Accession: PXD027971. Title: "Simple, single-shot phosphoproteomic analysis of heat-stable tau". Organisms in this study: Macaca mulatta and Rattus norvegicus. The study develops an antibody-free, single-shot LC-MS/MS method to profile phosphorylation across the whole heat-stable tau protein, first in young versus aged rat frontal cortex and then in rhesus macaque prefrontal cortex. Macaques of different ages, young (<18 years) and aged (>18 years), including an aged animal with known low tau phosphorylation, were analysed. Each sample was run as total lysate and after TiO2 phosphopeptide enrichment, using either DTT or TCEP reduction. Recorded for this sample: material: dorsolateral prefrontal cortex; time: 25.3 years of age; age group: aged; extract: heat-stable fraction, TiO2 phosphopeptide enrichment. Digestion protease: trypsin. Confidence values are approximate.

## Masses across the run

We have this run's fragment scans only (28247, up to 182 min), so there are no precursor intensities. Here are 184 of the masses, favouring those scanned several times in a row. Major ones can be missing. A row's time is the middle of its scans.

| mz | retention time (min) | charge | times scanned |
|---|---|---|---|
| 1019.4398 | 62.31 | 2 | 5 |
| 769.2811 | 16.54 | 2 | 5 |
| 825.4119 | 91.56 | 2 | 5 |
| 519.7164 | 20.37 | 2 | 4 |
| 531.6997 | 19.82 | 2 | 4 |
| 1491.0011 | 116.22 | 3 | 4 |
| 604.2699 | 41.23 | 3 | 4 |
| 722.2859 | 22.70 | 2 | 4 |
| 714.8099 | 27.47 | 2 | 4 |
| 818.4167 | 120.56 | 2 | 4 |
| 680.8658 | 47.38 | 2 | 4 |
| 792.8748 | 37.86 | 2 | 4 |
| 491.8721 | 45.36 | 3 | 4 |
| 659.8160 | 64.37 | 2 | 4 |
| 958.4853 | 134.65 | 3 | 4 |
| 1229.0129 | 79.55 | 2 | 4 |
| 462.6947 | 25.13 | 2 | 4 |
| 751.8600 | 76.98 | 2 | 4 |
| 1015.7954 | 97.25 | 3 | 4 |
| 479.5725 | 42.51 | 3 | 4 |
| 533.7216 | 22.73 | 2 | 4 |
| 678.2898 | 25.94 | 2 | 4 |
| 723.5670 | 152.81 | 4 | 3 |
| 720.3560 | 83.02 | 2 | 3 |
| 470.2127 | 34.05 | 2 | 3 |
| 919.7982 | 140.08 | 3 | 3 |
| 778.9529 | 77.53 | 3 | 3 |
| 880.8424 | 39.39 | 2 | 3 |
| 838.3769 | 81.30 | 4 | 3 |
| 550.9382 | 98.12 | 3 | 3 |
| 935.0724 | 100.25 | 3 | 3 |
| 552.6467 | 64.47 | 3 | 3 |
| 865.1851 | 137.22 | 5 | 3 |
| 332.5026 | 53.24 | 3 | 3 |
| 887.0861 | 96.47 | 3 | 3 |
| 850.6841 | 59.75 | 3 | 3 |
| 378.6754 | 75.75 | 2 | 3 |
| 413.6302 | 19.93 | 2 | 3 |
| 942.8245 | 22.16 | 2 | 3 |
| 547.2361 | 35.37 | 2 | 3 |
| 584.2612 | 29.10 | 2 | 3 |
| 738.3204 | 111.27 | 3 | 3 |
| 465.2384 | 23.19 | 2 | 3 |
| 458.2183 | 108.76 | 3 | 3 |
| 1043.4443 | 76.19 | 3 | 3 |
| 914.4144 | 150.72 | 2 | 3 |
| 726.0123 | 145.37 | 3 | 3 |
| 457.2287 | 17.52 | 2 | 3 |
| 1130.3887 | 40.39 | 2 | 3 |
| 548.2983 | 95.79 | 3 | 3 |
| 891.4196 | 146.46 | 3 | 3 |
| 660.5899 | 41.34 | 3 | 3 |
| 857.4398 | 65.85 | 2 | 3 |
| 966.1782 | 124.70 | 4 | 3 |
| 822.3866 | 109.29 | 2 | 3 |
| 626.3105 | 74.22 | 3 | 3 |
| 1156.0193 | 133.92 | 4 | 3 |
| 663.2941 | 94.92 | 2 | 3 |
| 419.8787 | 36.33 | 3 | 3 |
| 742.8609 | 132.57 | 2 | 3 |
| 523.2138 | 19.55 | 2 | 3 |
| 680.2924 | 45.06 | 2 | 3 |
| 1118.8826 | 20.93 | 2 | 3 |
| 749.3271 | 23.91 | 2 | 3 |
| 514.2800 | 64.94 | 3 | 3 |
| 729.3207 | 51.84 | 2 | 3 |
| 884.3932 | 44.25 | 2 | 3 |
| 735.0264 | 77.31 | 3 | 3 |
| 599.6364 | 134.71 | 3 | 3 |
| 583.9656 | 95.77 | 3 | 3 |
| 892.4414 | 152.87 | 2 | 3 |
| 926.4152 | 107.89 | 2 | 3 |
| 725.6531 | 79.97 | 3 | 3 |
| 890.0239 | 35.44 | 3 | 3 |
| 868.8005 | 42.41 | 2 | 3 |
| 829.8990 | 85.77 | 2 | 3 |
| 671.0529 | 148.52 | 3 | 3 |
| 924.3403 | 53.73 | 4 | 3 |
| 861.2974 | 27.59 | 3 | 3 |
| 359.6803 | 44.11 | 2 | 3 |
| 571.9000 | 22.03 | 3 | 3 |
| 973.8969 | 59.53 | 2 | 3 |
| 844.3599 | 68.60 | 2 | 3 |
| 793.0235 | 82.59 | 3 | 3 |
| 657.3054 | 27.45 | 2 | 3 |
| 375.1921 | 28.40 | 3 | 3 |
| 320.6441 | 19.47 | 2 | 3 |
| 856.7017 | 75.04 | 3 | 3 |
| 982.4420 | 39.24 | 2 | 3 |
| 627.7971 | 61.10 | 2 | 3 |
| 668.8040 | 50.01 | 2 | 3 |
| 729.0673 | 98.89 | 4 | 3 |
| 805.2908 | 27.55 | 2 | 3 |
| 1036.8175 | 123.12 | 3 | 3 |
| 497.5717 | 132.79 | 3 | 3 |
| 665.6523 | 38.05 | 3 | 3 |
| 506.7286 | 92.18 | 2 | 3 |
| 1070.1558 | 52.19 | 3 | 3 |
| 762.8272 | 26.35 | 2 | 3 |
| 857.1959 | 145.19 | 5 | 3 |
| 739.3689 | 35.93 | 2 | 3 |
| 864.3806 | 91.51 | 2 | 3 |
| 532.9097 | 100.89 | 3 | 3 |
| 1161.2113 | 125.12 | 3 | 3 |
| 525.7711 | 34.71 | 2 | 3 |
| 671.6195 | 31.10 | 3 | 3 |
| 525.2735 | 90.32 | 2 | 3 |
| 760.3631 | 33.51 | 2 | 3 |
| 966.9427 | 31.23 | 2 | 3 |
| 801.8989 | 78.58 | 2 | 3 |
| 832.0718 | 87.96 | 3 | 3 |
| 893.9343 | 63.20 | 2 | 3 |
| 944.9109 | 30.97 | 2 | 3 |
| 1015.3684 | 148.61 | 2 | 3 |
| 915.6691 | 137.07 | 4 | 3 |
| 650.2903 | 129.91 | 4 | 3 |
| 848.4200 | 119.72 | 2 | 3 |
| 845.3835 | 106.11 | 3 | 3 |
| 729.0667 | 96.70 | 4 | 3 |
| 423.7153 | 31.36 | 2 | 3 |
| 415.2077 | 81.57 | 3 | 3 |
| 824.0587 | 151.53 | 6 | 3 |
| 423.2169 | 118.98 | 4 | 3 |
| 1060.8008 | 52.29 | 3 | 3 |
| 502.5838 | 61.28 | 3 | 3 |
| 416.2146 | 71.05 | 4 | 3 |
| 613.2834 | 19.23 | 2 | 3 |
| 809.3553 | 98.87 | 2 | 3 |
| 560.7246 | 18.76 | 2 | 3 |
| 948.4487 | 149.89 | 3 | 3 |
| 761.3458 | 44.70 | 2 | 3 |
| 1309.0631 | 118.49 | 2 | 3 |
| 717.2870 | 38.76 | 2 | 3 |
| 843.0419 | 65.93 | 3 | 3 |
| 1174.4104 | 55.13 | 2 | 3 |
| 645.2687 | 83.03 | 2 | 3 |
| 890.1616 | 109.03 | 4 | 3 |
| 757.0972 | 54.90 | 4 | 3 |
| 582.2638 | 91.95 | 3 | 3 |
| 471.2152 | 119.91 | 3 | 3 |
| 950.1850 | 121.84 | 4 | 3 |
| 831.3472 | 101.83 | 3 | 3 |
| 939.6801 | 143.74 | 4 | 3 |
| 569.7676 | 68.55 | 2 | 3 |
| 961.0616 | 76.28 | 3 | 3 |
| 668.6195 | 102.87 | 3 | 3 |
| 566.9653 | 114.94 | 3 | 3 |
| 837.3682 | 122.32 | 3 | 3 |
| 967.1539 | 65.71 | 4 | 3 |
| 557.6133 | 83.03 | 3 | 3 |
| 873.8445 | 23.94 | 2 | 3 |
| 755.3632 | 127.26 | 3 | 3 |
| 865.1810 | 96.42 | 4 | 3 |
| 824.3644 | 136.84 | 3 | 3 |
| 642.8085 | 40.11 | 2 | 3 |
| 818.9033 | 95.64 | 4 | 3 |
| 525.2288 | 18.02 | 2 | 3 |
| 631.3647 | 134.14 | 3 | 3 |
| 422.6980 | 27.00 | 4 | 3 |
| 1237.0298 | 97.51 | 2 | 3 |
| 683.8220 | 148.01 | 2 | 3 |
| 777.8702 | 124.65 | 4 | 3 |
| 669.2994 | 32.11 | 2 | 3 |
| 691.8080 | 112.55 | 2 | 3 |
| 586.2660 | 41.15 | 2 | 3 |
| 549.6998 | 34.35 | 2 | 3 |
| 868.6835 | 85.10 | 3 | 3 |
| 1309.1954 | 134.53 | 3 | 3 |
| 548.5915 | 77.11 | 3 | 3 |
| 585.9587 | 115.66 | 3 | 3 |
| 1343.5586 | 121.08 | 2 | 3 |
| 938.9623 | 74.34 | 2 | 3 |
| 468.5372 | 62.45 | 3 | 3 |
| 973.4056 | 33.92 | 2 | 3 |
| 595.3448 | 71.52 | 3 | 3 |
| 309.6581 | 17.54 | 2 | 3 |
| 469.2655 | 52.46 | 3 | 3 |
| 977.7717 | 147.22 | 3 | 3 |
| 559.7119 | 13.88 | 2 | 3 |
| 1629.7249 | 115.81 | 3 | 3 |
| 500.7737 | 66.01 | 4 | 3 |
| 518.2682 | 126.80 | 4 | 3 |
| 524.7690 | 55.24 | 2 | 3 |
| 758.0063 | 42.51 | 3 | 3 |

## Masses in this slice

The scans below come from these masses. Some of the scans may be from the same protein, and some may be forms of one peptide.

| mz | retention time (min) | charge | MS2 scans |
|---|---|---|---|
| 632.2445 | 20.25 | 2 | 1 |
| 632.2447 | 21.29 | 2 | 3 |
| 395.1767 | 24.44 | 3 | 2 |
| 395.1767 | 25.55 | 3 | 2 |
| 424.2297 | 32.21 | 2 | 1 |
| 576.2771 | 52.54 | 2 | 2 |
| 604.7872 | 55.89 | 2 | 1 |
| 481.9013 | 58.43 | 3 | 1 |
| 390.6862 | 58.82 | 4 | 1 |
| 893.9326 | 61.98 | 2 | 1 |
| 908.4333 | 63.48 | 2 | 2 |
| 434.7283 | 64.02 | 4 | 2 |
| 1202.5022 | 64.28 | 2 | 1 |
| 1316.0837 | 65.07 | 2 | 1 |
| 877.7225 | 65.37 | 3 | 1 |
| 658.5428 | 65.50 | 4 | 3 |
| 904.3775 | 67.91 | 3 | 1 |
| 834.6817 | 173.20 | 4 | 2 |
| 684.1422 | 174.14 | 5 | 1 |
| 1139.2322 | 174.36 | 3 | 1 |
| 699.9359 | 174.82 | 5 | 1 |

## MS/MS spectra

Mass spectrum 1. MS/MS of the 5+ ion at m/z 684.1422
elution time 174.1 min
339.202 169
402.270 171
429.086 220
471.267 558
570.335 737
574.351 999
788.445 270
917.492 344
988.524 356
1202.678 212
Hits: {"RLSNVS[Phospho]SSGSINLLES[Phospho]PQLATLAEDVTAALAK picked at isotope +1": "15%", "RLSNVSSSGS[Phospho]INLLES[Phospho]PQLATLAEDVTAALAK picked at isotope +1": "15%", "RLSNVSSS[Phospho]GSINLLES[Phospho]PQLATLAEDVTAALAK picked at isotope +1": "15%", "RLSNVSS[Phospho]SGSINLLES[Phospho]PQLATLAEDVTAALAK picked at isotope +1": "15%"}
Too few site-determining ions to place the modification firmly.
Fragment matches, taking the likeliest candidate:
574.35 y6+
570.34 b5+
471.27 b4+
988.52 y10+
917.49 y9+
788.45 y8+
1202.68 y12+
402.27 y4+
339.20 internal PQL

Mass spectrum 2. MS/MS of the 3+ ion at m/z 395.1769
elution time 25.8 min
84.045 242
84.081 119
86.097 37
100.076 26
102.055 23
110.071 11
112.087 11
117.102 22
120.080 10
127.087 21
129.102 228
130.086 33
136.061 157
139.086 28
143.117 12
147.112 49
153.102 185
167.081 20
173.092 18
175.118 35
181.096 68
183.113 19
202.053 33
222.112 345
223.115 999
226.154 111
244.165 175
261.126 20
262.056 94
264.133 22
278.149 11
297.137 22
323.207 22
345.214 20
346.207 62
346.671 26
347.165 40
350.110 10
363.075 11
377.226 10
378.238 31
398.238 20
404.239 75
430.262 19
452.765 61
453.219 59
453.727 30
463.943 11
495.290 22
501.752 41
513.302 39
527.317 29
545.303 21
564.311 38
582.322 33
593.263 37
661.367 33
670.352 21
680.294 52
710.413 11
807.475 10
Hits: {"T[Phospho]PPKSPAT[Phospho]PK": "65%", "T[Phospho]PPKS[Phospho]PATPK": "30%"}
Too few site-determining ions to place the modification firmly.
Fragment matches, taking the likeliest candidate:
129.10 y1-H2O+
244.17 y2+
84.08 imm. K-NH3
226.15 y2-H2O+
404.24 y8-H3PO4++
181.10 b2-H3PO4+
452.77 y9-H3PO4++
453.22 y8++
680.29 y6+
147.11 y1+
501.75 y9++
593.26 y5+
130.09 y1-NH3+
661.37 b7-H3PO4+
582.32 y6-H3PO4+
297.14 y5++
495.29 y5-H3PO4+
398.24 y4-H3PO4+
710.41 y7-H3PO4+
278.15 b3-H3PO4+
807.48 y8-H3PO4+

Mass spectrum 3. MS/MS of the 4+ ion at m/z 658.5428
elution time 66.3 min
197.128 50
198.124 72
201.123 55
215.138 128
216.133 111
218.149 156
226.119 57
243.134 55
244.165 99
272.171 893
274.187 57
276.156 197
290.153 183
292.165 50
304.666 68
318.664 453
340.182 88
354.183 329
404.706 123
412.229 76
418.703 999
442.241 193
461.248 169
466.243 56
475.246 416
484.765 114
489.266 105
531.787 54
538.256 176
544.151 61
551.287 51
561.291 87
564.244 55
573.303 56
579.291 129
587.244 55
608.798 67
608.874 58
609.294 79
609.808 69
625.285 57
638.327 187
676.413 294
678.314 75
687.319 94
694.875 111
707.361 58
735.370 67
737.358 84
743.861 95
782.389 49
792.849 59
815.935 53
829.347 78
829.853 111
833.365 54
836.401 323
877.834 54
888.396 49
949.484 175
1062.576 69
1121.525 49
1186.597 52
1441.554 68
Hits: {"ARVDHGAEIITQS[Phospho]PGRS[Phospho]SVAS[Phospho]PR": "40%", "ARVDHGAEIITQS[Phospho]PGRSS[Phospho]VAS[Phospho]PR": "35%", "ARVDHGAEIIT[Phospho]QSPGRS[Phospho]SVAS[Phospho]PR": "15%", "ARVDHGAEIIT[Phospho]QSPGRSS[Phospho]VAS[Phospho]PR": "10%"}
Too few site-determining ions to place the modification firmly.
Fragment matches, taking the likeliest candidate:
418.70 b8++
272.17 y2+
318.66 b6++
475.25 b9++
354.18 b7++
836.40 b8+
442.24 b4+
290.15 b5++
538.26 b15+++
949.48 b9+
215.14 internal IT
561.29 b5-H2O+
412.23 y4-H3PO4+
1062.58 b10+
792.85 y14-H3PO4++
707.36 b7+
466.24 b9-H2O++
573.30 b11-H2O++
243.13 internal EI
587.24 y10++
531.79 b10++
197.13 internal IT-H2O

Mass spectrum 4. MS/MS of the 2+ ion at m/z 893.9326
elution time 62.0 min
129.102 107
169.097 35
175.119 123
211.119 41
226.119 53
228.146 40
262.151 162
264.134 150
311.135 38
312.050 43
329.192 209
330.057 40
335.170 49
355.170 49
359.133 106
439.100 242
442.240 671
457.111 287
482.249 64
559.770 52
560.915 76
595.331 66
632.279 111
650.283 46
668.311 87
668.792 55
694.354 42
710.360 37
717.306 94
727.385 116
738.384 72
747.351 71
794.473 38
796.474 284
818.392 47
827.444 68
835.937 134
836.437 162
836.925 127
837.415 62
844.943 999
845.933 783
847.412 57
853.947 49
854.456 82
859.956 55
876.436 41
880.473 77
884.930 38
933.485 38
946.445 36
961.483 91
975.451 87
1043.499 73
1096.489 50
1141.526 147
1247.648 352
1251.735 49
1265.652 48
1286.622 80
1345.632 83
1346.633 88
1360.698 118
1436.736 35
Hits: {"ARVDHGAEIITQS[Phospho]PGR": "75%", "ARVDHGAEIIT[Phospho]QSPGR": "10%"}
Too few site-determining ions to place the modification firmly.
Fragment matches, taking the likeliest candidate:
844.94 parent-H3PO4++
442.24 b4+
1247.65 y12-H3PO4+
329.19 y3+
175.12 y1+
1360.70 b13-H3PO4+
1346.63 y12+ M+1
1345.63 y12+
818.39 b8-H2O+
211.12 b2-NH3+
228.15 b2+
884.93 parent-H2O++

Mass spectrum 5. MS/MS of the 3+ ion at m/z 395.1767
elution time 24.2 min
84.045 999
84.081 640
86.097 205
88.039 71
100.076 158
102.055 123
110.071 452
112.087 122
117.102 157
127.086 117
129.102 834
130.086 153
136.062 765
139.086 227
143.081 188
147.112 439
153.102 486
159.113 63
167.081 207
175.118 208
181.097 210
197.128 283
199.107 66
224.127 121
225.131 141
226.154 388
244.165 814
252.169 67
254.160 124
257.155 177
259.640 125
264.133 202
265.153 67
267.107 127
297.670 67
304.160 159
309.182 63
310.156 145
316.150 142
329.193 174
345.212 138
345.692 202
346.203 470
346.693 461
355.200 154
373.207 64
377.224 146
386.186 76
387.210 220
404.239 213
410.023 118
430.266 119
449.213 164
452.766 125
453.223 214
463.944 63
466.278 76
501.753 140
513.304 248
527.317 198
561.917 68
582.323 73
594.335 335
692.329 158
Hits: {"T[Phospho]PPKS[Phospho]PATPK": "99%"}
Fragment matches:
129.10 y1-H2O+
244.17 y2+
84.08 imm. K-NH3
147.11 y1+
226.15 y2-H2O+
513.30 y5+
453.22 y8++
404.24 y8-H3PO4++
181.10 b2-H3PO4+
257.16 y5++
130.09 y1-NH3+
501.75 y9++
345.21 y3+
452.77 y9-H3PO4++
582.32 y6-H3PO4+

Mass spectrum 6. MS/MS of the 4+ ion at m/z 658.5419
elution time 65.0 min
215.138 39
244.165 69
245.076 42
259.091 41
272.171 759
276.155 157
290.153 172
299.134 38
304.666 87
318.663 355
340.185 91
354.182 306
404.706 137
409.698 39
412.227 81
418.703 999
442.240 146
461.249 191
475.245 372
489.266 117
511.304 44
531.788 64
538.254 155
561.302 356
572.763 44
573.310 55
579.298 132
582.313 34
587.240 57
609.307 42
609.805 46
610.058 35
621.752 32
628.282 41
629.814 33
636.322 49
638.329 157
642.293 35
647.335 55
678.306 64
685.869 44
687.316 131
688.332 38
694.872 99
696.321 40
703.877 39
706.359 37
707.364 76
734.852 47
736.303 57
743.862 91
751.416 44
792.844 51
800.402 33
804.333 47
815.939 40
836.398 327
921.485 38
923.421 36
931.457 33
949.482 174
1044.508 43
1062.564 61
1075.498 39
Hits: {"ARVDHGAEIITQS[Phospho]PGRSS[Phospho]VAS[Phospho]PR": "55%", "ARVDHGAEIITQS[Phospho]PGRS[Phospho]SVAS[Phospho]PR": "40%"}
Too few site-determining ions to place the modification firmly.
Fragment matches, taking the likeliest candidate:
418.70 b8++
272.17 y2+
475.25 b9++
318.66 b6++
836.40 b8+
354.18 b7++
949.48 b9+
290.15 b5++
538.25 b15+++
442.24 b4+
579.30 b5+
412.23 y4-H3PO4+
531.79 b10++
1062.56 b10+
587.24 y10++
736.30 y13-H3PO4++
573.31 b11-H2O++
792.84 y14-H3PO4++
636.32 b6+
409.70 b8-H2O++
215.14 internal IT
1075.50 y10-H3PO4+
921.49 a9+
582.31 b11++
621.75 y11-H3PO4++

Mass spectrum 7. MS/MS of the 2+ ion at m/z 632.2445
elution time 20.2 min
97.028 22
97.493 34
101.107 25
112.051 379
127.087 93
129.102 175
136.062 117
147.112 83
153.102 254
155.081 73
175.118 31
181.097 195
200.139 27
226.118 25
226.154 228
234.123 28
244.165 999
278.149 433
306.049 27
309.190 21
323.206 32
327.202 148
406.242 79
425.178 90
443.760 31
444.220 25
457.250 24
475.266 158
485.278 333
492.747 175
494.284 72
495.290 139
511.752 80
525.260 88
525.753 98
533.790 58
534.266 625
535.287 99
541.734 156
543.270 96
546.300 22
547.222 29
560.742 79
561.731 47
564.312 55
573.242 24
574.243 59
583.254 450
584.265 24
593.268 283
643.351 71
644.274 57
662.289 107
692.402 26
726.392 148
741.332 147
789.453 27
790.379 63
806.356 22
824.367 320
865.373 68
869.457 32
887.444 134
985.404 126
Compared with scan 5, this peptide measures about 79.97 Da heavier. Recurring here: that scan's y1+ and y2+. Moved by the same mass, divided by the ion's charge: scan 5's y3+ to 425.18, y5+ to 593.27, y9++ to 541.73.
Hits: {"T[Phospho]PPKS[Phospho]PAT[Phospho]PK": "99%"}
Fragment matches:
244.17 y2+
583.25 parent-H3PO4++
278.15 b3-H3PO4+
593.27 y5+
226.15 y2-H2O+
181.10 b2-H3PO4+
129.10 y1-H2O+
492.75 y9-H3PO4++
541.73 y9++
327.20 y3-H3PO4+
741.33 b7-H3PO4+
495.29 y5-H3PO4+
985.40 y8+
662.29 y6-H3PO4+
425.18 y3+
147.11 y1+
406.24 b4-H3PO4+
790.38 y7-H3PO4+
323.21 internal PPK
101.11 imm. K
444.22 y8-H3PO4++
573.24 b5-H3PO4+

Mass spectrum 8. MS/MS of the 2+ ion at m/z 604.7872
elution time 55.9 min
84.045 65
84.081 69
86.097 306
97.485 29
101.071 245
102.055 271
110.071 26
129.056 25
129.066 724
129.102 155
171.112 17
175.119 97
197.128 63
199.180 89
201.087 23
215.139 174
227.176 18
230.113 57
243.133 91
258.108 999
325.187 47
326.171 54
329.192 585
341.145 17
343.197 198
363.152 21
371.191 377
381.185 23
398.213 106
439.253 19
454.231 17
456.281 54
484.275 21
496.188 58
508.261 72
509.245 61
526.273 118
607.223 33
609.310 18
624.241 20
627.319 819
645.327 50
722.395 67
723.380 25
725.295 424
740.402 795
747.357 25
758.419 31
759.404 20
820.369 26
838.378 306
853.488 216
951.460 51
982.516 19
Hits: {"GAEIITQS[Phospho]PGR": "99%"}
Fragment matches:
258.11 b3+
627.32 y6-H3PO4+
740.40 y7-H3PO4+
129.07 b2+
329.19 y3+
725.30 y6+
371.19 b4+
86.10 imm. L/I
838.38 y7+
102.06 imm. E
101.07 a2+
853.49 y8-H3PO4+
343.20 a4+
215.14 internal IT
526.27 y5-H3PO4+
398.21 y4-H3PO4+
175.12 y1+
243.13 internal EI
199.18 internal II-CO
84.05 imm. E-H2O
197.13 internal IT-H2O
496.19 y4+
230.11 a3+
456.28 a5+
951.46 y8+
607.22 y5-NH3+
820.37 y7-H2O+
201.09 internal AE
484.28 b5+
363.15 y6++
624.24 y5+
227.18 internal II

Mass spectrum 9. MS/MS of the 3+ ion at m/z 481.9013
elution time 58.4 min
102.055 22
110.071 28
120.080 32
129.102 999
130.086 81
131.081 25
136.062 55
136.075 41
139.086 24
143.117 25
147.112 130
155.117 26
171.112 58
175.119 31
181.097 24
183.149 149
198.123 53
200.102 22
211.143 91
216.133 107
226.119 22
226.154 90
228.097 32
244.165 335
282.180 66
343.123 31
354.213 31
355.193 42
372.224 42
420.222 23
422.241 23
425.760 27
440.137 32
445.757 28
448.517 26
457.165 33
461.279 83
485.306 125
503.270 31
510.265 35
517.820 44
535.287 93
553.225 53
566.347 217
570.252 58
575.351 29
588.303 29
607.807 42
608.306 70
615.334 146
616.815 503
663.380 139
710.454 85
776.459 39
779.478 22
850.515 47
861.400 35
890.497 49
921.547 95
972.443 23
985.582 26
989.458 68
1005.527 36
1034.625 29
Hits: {"IGS[Phospho]TDNIKYQPK": "85%", "IGST[Phospho]DNIKYQPK": "10%"}
Too few site-determining ions to place the modification firmly.
Fragment matches, taking the likeliest candidate:
129.10 y1-H2O+
616.82 y11-H3PO4++
244.17 y2+
663.38 y5+
147.11 y1+
535.29 y4+
226.15 y2-H2O+
130.09 y1-NH3+
171.11 b2+
570.25 b6-H3PO4+
890.50 y7+
372.22 y3+
355.19 y3-NH3+
136.08 imm. Y
776.46 y6+
1005.53 y8+
503.27 y8++
354.21 y3-H2O+
588.30 y10-H3PO4++
445.76 y7++
143.12 a2+
420.22 internal KYQ

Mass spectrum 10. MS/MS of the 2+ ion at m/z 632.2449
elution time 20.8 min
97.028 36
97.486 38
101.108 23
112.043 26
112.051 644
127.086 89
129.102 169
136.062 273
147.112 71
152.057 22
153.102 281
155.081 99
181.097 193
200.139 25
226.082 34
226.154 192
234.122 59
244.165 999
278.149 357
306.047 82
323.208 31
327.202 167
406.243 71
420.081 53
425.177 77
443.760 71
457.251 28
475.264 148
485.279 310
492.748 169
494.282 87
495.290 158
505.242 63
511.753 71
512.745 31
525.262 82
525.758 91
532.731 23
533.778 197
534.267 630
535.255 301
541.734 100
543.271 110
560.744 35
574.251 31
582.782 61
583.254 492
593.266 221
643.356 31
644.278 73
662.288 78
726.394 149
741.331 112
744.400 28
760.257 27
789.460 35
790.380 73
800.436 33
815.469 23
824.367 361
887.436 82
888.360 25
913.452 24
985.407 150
Same precursor as scan 7. Recurring here: scan 7's y1+, y2+, y3+, y5+, y8+ and y9++.
Hits: {"T[Phospho]PPKS[Phospho]PAT[Phospho]PK": "99%"}
Fragment matches:
244.17 y2+
583.25 parent-H3PO4++
278.15 b3-H3PO4+
593.27 y5+
181.10 b2-H3PO4+
226.15 y2-H2O+
492.75 y9-H3PO4++
129.10 y1-H2O+
327.20 y3-H3PO4+
495.29 y5-H3PO4+
985.41 y8+
741.33 b7-H3PO4+
541.73 y9++
887.44 y8-H3PO4+
662.29 y6-H3PO4+
425.18 y3+
790.38 y7-H3PO4+
406.24 b4-H3PO4+
147.11 y1+
323.21 internal PPK
760.26 y6+
888.36 y7+
532.73 y9-H2O++
101.11 imm. K

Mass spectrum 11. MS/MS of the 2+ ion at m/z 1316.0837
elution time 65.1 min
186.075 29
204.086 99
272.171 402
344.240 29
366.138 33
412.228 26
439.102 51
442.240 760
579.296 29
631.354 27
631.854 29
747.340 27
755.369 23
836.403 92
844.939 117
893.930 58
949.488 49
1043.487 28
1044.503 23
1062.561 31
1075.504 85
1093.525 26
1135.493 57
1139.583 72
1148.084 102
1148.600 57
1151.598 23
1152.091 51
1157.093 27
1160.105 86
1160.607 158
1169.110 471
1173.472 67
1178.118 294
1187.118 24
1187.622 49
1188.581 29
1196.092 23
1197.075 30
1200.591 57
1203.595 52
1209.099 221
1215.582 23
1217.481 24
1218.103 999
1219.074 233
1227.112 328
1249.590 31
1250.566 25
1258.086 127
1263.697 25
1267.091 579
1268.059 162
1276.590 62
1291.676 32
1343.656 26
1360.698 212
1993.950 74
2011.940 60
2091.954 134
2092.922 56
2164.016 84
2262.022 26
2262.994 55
Hits: {"ARVDHGAEIITQS[Phospho]PGRS[Phospho]SVAS[Phospho]PR": "45%", "ARVDHGAEIITQS[Phospho]PGRSS[Phospho]VAS[Phospho]PR": "40%"}
Too few site-determining ions to place the modification firmly.
Fragment matches, taking the likeliest candidate:
442.24 b4+
1267.09 parent-H3PO4++
272.17 y2+
1360.70 b13-H3PO4+
2091.95 y19-H3PO4+
836.40 b8+
1075.50 y10-H3PO4+
1173.47 y10+
949.49 b9+
1291.68 b12+
1062.56 b10+
579.30 b5+
2262.02 b21-H3PO4+
412.23 y4-H3PO4+

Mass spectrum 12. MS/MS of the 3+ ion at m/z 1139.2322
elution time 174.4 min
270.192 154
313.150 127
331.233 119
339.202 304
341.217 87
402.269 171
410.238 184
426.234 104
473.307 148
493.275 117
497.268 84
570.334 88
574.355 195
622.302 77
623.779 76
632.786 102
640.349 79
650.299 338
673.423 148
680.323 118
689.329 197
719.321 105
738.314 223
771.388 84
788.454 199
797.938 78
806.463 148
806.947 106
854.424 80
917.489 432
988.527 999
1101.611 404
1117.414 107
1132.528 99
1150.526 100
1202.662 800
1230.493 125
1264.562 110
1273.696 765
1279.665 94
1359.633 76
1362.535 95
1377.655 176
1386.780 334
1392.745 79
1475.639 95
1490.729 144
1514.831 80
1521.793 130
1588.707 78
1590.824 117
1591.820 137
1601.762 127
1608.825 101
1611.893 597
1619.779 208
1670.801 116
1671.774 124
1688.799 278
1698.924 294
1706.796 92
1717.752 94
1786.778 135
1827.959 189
Hits: {"RLS[Phospho]NVS[Phospho]SSGSINLLESPQLATLAEDVTAALAK": "30%", "RLS[Phospho]NVSSS[Phospho]GSINLLESPQLATLAEDVTAALAK": "15%", "RLS[Phospho]NVSS[Phospho]SGSINLLESPQLATLAEDVTAALAK": "15%", "RLSNVS[Phospho]S[Phospho]SGSINLLESPQLATLAEDVTAALAK": "10%"}
Too few site-determining ions to place the modification firmly.
Fragment matches, taking the likeliest candidate:
988.53 y10+
1202.66 y12+
1273.70 y13+
1611.89 y16+
917.49 y9+
1101.61 y11+
650.30 b5+
1386.78 y14+
339.20 internal PQL
1698.92 y17+
738.31 b13++
1619.78 b15-H3PO4+
788.45 y8+
689.33 b13-H3PO4++
574.36 y6+
1827.96 y18+
410.24 internal PQLA
1377.66 b13-H3PO4+
402.27 y4+
270.19 b2+
473.31 y5+
673.42 y7+
1490.73 b14-H3PO4+
1786.78 b16-H2O+
313.15 internal SPQ
1230.49 b11-H2O+
331.23 y3+
1264.56 b12-H3PO4+
1117.41 b10-H2O+
719.32 b6-H3PO4+
426.23 internal SPQL
632.79 b12-H3PO4++
1150.53 b11-H3PO4+
1362.54 b12+
1475.64 b13+
1717.75 b15+
1706.80 b16-H3PO4+
341.22 internal INL
1514.83 y15+
797.94 y16-NH3++
1588.71 b14+
622.30 a5+

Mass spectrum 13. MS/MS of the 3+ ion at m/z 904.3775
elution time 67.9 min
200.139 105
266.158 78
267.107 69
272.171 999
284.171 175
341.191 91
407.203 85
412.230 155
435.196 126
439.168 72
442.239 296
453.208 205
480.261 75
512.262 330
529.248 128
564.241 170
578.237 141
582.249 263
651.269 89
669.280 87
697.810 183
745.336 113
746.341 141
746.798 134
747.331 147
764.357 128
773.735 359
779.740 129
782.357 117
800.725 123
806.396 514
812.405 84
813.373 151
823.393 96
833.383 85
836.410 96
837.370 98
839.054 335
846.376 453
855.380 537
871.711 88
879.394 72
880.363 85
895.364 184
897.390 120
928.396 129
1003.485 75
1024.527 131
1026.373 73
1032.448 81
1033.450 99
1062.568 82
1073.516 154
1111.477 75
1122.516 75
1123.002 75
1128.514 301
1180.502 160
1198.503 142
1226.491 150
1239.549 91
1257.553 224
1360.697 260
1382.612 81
Hits: {"ARVDHGAEIITQS[Phospho]PGRS[Phospho]S[Phospho]VAS[Phospho]PR": "75%", "ARVDHGAEIIT[Phospho]QSPGRS[Phospho]S[Phospho]VAS[Phospho]PR": "10%"}
Too few site-determining ions to place the modification firmly.
Fragment matches, taking the likeliest candidate:
272.17 y2+
442.24 b4+
1360.70 b13-H3PO4+
412.23 y4-H3PO4+
578.24 y10-H3PO4++
341.19 y3-H3PO4+
871.71 parent-H3PO4+++
1062.57 b10+
439.17 y3+

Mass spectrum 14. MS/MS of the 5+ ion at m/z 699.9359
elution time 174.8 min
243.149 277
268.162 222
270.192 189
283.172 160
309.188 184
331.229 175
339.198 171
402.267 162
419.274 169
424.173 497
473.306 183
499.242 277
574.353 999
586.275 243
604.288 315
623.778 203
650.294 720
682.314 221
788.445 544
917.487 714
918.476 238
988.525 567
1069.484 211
Hits: {"RLS[Phospho]NVSSSGS[Phospho]INLLES[Phospho]PQLATLAEDVTAALAK": "10%", "RLS[Phospho]NVSSS[Phospho]GSINLLES[Phospho]PQLATLAEDVTAALAK": "10%", "RLS[Phospho]NVSS[Phospho]SGSINLLES[Phospho]PQLATLAEDVTAALAK": "10%", "RLS[Phospho]NVS[Phospho]SSGSINLLES[Phospho]PQLATLAEDVTAALAK": "10%"}
Too few site-determining ions to place the modification firmly.
Fragment matches, taking the likeliest candidate:
574.35 y6+
650.29 b5+
917.49 y9+
988.53 y10+
788.45 y8+
270.19 b2+
473.31 y5+
331.23 y3+
339.20 internal PQL
402.27 y4+

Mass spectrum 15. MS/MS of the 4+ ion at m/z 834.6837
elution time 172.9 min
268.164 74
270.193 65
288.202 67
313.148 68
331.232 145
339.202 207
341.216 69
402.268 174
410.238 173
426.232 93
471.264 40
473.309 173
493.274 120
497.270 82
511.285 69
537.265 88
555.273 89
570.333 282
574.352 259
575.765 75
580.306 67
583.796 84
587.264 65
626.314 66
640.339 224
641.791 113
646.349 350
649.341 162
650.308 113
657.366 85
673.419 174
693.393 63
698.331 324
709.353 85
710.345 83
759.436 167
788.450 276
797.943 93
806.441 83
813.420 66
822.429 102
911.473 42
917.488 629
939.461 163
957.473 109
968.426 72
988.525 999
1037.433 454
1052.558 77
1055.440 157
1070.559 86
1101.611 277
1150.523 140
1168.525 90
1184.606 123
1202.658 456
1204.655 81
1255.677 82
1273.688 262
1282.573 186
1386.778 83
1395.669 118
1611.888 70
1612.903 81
Hits: {"RLSNVSS[Phospho]SGSINLLESPQLATLAEDVTAALAK": "55%", "RLSNVSSS[Phospho]GSINLLESPQLATLAEDVTAALAK": "40%"}
Too few site-determining ions to place the modification firmly.
Fragment matches, taking the likeliest candidate:
988.53 y10+
917.49 y9+
1202.66 y12+
1037.43 b10-H2O+
698.33 b13++
570.33 b5+
1101.61 y11+
788.45 y8+
1273.69 y13+
574.35 y6+
640.34 b6-NH3+
339.20 internal PQL
1282.57 b12+
402.27 y4+
673.42 y7+
473.31 y5+
410.24 internal PQLA
649.34 b13-H3PO4++
1055.44 b10+
331.23 y3+
1150.52 b11-H2O+
1184.61 b12-H3PO4+
1395.67 b13+
641.79 b12++
957.47 b10-H3PO4+
426.23 internal SPQL
797.94 y16-NH3++
1168.53 b11+
1070.56 b11-H3PO4+
657.37 b6+
806.44 y16++
1386.78 y14+
1255.68 y13-H2O+
1204.66 y24-NH3++
1612.90 y16+ M+1
575.77 b11-H2O++
968.43 b9+
1611.89 y16+
511.29 internal PQLAT
341.22 internal INL
313.15 internal SPQ
813.42 b8-H3PO4+
270.19 b2+
471.26 b4+

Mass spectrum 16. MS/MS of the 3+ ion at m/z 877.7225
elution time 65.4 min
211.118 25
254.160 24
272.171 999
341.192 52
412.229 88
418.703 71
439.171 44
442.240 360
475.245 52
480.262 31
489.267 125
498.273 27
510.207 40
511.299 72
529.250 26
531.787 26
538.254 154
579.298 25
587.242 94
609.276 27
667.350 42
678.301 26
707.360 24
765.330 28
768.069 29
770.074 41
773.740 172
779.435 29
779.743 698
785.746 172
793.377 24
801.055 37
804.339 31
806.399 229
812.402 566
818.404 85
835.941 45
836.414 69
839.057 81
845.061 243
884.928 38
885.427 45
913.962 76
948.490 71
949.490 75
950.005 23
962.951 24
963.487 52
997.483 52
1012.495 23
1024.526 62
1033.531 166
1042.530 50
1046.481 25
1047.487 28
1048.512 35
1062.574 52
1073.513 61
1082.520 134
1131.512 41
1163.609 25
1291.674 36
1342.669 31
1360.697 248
Hits: {"ARVDHGAEIITQS[Phospho]PGRSS[Phospho]VAS[Phospho]PR": "80%", "ARVDHGAEIITQS[Phospho]PGRS[Phospho]SVAS[Phospho]PR": "20%"}
Too few site-determining ions to place the modification firmly.
Fragment matches, taking the likeliest candidate:
272.17 y2+
442.24 b4+
1360.70 b13-H3PO4+
845.06 parent-H3PO4+++
538.25 y10-H3PO4++
587.24 y10++
412.23 y4-H3PO4+
949.49 b9+
511.30 y5-H3PO4+
418.70 b8++
475.25 b9++
1062.57 b10+
341.19 y3-H3PO4+
885.43 b16++ M+1
835.94 b16-H3PO4++
439.17 y3+
1131.51 b21-H3PO4++
510.21 y4+
884.93 b16++
1291.67 b12+
765.33 y7-H3PO4+
609.28 y5+
531.79 b10++
678.30 y6-H3PO4+
211.12 b2-NH3+
579.30 b5+
1163.61 b11+
962.95 b18-H3PO4++
254.16 y2-H2O+
707.36 b7+
1012.50 b19-H3PO4++

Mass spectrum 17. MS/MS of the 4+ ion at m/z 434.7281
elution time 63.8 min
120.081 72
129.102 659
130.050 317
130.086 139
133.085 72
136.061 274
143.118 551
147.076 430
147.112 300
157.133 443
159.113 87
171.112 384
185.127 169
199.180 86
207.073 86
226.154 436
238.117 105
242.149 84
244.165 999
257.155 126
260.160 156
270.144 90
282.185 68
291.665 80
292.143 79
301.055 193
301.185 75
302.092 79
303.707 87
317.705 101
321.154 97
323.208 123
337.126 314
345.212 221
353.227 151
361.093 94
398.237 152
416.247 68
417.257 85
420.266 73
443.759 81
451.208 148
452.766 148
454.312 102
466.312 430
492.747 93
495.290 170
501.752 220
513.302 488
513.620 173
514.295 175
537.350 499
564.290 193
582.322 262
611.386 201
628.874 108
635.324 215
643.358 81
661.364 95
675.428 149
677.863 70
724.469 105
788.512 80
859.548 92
Compared with scan 5, this peptide measures about 552.38 Da heavier. Recurring here: that scan's y1+, y2+, y3+, y5+, y5++ and y9++.
Hits: {"VAIIRT[Phospho]PPKS[Phospho]PATPK": "99%"}
Fragment matches:
244.17 y2+
129.10 y1-H2O+
143.12 a2+
513.30 y5+
226.15 y2-H2O+
171.11 b2+
147.11 y1+
582.32 y6-H3PO4+
345.21 y3+
501.75 y9++
564.29 internal IIRT[Phospho]
495.29 y5-H2O+
398.24 y4-H2O+
451.21 internal IRT[Phospho]
452.77 y9-H3PO4++
130.09 y1-NH3+
257.16 y5++
323.21 internal PPK
454.31 internal AIIR
492.75 y9-H2O++
270.14 internal PAT
291.67 y6-H3PO4++
677.86 y12-H3PO4++
416.25 y4+

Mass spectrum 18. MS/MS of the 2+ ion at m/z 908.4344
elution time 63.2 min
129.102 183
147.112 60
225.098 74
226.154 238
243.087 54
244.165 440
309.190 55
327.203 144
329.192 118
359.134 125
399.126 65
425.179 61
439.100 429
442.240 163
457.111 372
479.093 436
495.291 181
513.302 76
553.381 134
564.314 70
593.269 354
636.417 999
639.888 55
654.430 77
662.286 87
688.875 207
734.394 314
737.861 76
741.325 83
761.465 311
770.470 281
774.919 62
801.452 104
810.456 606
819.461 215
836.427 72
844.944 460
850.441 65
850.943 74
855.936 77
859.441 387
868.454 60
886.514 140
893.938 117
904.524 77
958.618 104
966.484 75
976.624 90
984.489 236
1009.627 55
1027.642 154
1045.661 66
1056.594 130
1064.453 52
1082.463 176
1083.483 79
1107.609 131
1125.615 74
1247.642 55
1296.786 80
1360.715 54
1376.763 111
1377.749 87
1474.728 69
Compared with scan 17, this peptide measures about 79.97 Da heavier. The peaks in common include scan 17's y1+ and y2+. Shifted by that mass: scan 17's y3+ to 425.18, y5+ to 593.27.
Hits: {"VAIIRT[Phospho]PPKS[Phospho]PAT[Phospho]PK": "99%"}
Fragment matches:
636.42 b6-H3PO4+
244.17 y2+
859.44 parent-H3PO4++
593.27 y5+
734.39 b6+
226.15 y2-H2O+
984.49 y9-H3PO4+
129.10 y1-H2O+
495.29 y5-H3PO4+
1082.46 y9+
327.20 y3-H3PO4+
553.38 b5+
1056.59 b9+
958.62 b9-H3PO4+
662.29 y6-H3PO4+
737.86 b13-H3PO4++
1125.62 b10-H3PO4+
1474.73 b13-H3PO4+
425.18 y3+
147.11 y1+
1064.45 y9-H2O+

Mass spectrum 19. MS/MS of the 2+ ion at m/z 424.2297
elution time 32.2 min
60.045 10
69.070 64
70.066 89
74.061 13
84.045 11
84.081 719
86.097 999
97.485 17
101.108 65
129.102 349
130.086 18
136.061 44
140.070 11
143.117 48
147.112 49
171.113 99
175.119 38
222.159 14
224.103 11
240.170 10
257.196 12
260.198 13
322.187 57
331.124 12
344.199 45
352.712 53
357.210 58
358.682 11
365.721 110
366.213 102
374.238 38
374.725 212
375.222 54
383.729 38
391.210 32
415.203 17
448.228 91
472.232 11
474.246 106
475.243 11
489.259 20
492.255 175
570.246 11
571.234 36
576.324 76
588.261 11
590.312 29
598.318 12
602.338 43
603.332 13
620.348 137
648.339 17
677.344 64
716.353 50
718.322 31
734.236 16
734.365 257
Hits: {"IGSTDNIK": "99%"}
Fragment matches:
86.10 imm. L/I
84.08 imm. K-NH3
129.10 y1-H2O+
734.37 y7+
171.11 b2+
101.11 imm. K
677.34 y6+
357.21 y3-NH3+
716.35 y7-H2O+
147.11 y1+
143.12 a2+
374.24 y3+
571.23 b6-NH3+
590.31 y5+
130.09 y1-NH3+
260.20 y2+
74.06 imm. T
331.12 internal TDN
358.68 y7-H2O++
588.26 b6+
570.25 b6-H2O+
60.05 imm. S

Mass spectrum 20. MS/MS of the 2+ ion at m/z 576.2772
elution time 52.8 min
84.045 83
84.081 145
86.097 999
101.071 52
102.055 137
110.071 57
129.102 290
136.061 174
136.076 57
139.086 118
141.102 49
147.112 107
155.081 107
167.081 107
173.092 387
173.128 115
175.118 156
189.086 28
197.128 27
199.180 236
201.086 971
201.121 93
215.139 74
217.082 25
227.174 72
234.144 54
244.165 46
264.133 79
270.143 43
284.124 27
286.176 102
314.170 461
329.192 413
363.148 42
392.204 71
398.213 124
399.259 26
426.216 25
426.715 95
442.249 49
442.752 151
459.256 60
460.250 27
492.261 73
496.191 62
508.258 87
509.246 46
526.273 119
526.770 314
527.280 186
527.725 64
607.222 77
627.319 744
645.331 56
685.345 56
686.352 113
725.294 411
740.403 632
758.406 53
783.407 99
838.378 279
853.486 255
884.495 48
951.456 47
Compared with scan 8, this peptide measures about 57.02 Da lighter. The peaks in common include that scan's y1+, y3+, y4+, y6+, y6++, y7+ and y8+. Shifted by that mass: scan 8's b3+ to 201.09 (b2+ here), b4+ to 314.17 (b3+ here).
Hits: {"AEIITQS[Phospho]PGR": "99%"}
Fragment matches:
86.10 imm. L/I
201.09 b2+
627.32 y6-H3PO4+
740.40 y7-H3PO4+
314.17 b3+
329.19 y3+
725.29 y6+
173.09 a2+
838.38 y7+
853.49 y8-H3PO4+
199.18 internal II-CO
175.12 y1+
102.06 imm. E
398.21 y4-H3PO4+
526.27 y5-H3PO4+
155.08 internal PG
286.18 a3+
84.05 imm. E-H2O
607.22 y5-NH3+
215.14 internal IT
227.17 internal II
496.19 y4+
101.07 imm. Q
951.46 y8+
363.15 y6++
197.13 internal IT-H2O

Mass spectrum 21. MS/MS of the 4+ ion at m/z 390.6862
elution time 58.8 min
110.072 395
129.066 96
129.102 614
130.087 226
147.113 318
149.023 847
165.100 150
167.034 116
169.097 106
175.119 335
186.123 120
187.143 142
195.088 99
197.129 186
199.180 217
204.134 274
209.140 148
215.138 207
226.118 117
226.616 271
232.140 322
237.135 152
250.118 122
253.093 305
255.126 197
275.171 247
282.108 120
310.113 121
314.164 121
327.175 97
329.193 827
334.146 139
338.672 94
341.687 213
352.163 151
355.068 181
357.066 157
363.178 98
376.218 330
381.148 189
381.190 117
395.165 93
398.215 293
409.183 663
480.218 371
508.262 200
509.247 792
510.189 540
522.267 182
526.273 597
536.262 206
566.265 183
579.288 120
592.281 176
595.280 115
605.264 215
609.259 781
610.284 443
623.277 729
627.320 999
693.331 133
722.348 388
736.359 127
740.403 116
Compared with scan 8, the neutral mass is about 351.16 Da heavier. Recurring here: that scan's y1+ and y3+. Moved by the same mass: that scan's b2+ to 480.22 (b5+ here), b3+ to 609.26 (b6+ here), b4+ to 722.35 (b7+ here).
Hits: {"VDHGAEIITQS[Phospho]PGR": "98%"}
Fragment matches:
627.32 y6-H3PO4+
329.19 y3+
609.26 b6+
409.18 b4+
526.27 y5-H3PO4+
110.07 imm. H
722.35 b7+
480.22 b5+
175.12 y1+
232.14 y2+
398.22 y4-H3PO4+
352.16 b3+
165.10 y3++
314.16 y6-H3PO4++
310.11 internal DHG
381.19 a4+
740.40 y7-H3PO4+
395.17 internal HGAE

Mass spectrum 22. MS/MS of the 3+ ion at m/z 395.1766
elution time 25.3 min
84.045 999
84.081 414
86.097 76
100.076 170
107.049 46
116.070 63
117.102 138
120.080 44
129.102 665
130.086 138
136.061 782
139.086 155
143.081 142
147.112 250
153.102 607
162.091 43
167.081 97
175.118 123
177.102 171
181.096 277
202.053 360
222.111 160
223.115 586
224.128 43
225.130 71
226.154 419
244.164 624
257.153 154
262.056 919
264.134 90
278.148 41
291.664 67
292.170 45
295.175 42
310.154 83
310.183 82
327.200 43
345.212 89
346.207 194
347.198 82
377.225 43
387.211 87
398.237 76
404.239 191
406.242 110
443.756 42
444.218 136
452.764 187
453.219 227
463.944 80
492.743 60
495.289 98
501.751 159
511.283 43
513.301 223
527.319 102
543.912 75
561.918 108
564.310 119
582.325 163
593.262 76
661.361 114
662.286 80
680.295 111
Same precursor as scan 5. The peaks in common include that scan's y1+, y2+, y3+, y5+, y5++, y8++ and y9++.
Hits: {"T[Phospho]PPKS[Phospho]PATPK": "90%", "T[Phospho]PPKSPAT[Phospho]PK": "5%"}
Too few site-determining ions to place the modification firmly.
Fragment matches, taking the likeliest candidate:
129.10 y1-H2O+
244.16 y2+
226.15 y2-H2O+
84.08 imm. K-NH3
181.10 b2-H3PO4+
147.11 y1+
453.22 y8++
513.30 y5+
404.24 y8-H3PO4++
452.76 y9-H3PO4++
582.33 y6-H3PO4+
501.75 y9++
257.15 y5++
130.09 y1-NH3+
444.22 y8-H2O++
680.30 y6+
406.24 b4-H3PO4+
495.29 y5-H2O+
345.21 y3+
662.29 y6-H2O+
398.24 y4-H2O+
291.66 y6-H3PO4++
492.74 y9-H2O++
327.20 y3-H2O+
278.15 b3-H3PO4+

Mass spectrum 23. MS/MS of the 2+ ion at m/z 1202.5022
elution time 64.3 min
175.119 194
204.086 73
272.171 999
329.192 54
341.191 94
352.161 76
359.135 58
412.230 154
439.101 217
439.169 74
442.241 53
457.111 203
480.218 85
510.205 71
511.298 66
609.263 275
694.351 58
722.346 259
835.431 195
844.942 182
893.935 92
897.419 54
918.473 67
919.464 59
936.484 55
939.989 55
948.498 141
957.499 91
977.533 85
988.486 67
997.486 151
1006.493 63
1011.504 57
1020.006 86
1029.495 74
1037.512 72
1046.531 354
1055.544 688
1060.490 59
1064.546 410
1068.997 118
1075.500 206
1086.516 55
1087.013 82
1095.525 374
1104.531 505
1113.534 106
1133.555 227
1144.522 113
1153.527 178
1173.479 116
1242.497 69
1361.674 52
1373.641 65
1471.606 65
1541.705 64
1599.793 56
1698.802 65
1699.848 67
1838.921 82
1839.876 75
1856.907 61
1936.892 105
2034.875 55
Compared with scan 21, the neutral mass is about 844.27 Da heavier. Shared peaks include scan 21's b3+, b5+, b6+, b7+ and y1+. Moved by the same mass: that scan's y3+ to 1173.48 (y10+ here).
Hits: {"VDHGAEIITQS[Phospho]PGRSS[Phospho]VAS[Phospho]PR": "50%", "VDHGAEIITQS[Phospho]PGRS[Phospho]SVAS[Phospho]PR": "45%"}
Too few site-determining ions to place the modification firmly.
Fragment matches, taking the likeliest candidate:
272.17 y2+
1064.55 b10+
1046.53 b10-H2O+
609.26 b6+
722.35 b7+
1133.56 b11-H3PO4+
1075.50 y10-H3PO4+
835.43 b8+
175.12 y1+
1153.53 parent-H3PO4++
412.23 y4-H3PO4+
1173.48 y10+
341.19 y3-H3PO4+
480.22 b5+
352.16 b3+
439.17 y3+
510.21 y4+
1242.50 y11-H3PO4+
918.47 b9-H2O+
511.30 y5-H3PO4+
1471.61 y13-H3PO4+
1541.71 b14+
694.35 a7+
2034.88 b19-H3PO4+
936.48 b9+

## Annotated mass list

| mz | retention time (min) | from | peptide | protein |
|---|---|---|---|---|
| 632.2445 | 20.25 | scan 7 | T[Phospho]PPKS[Phospho]PAT[Phospho]PK | Microtubule-associated protein (G7N8T0) |
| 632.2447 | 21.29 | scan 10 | T[Phospho]PPKS[Phospho]PAT[Phospho]PK | Microtubule-associated protein (G7N8T0) |
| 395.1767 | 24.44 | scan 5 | T[Phospho]PPKS[Phospho]PATPK | Microtubule-associated protein (G7N8T0) |
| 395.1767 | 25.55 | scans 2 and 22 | T[Phospho]PPKS[Phospho]PATPK (site uncertain) | Microtubule-associated protein (G7N8T0) |
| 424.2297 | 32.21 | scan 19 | IGSTDNIK | Microtubule-associated protein (G7N8T0) |
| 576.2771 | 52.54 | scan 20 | AEIITQS[Phospho]PGR | Microtubule-associated protein (G7N8T0) |
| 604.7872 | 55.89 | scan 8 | GAEIITQS[Phospho]PGR | Microtubule-associated protein (G7N8T0) |
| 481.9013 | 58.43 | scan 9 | IGS[Phospho]TDNIKYQPK (site uncertain) | Microtubule-associated protein (G7N8T0) |
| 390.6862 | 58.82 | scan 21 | VDHGAEIITQS[Phospho]PGR | Microtubule-associated protein (G7N8T0) |
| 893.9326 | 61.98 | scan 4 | ARVDHGAEIITQS[Phospho]PGR (site uncertain) | Microtubule-associated protein (G7N8T0) |
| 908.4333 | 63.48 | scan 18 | VAIIRT[Phospho]PPKS[Phospho]PAT[Phospho]PK | Microtubule-associated protein (G7N8T0) |
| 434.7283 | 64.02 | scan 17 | VAIIRT[Phospho]PPKS[Phospho]PATPK | Microtubule-associated protein (G7N8T0) |
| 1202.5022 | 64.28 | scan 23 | VDHGAEIITQS[Phospho]PGRSS[Phospho]VAS[Phospho]PR (site uncertain) | Microtubule-associated protein (G7N8T0) |
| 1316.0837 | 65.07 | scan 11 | ARVDHGAEIITQS[Phospho]PGRS[Phospho]SVAS[Phospho]PR (site uncertain) | Microtubule-associated protein (G7N8T0) |
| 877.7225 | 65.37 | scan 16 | ARVDHGAEIITQS[Phospho]PGRSS[Phospho]VAS[Phospho]PR (site uncertain) | Microtubule-associated protein (G7N8T0) |
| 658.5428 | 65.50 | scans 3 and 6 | ARVDHGAEIITQS[Phospho]PGRSS[Phospho]VAS[Phospho]PR (site uncertain) | Microtubule-associated protein (G7N8T0) |
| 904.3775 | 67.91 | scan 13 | ARVDHGAEIITQS[Phospho]PGRS[Phospho]S[Phospho]VAS[Phospho]PR (site uncertain) | Microtubule-associated protein (G7N8T0) |
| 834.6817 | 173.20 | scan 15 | RLSNVSS[Phospho]SGSINLLESPQLATLAEDVTAALAK (site uncertain) | Microtubule-associated protein (G7N8T0) |
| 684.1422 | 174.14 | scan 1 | RLSNVS[Phospho]SSGSINLLES[Phospho]PQLATLAEDVTAALAK picked at isotope +1 (only a guess) | Microtubule-associated protein (G7N8T0), if the peptide is right |
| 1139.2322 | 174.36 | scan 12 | RLS[Phospho]NVS[Phospho]SSGSINLLESPQLATLAEDVTAALAK (only a guess) | Microtubule-associated protein (G7N8T0), if the peptide is right |
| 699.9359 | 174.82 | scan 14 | RLS[Phospho]NVSSSGS[Phospho]INLLES[Phospho]PQLATLAEDVTAALAK (only a guess) | Microtubule-associated protein (G7N8T0), if the peptide is right |

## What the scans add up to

- Scans 2, 3, 4, 5, 6, 7, 8, 9, 10, 11, 13, 15, 16, 17, 18, 19, 20, 21, 22 and 23: 11 peptides of Microtubule-associated protein (EGK_04746, G7N8T0). These scans cover residues 1644-1658, 1677-1688 and 1770-1824 of its 1827 residues. Scans 1, 12 and 14 may belong here too.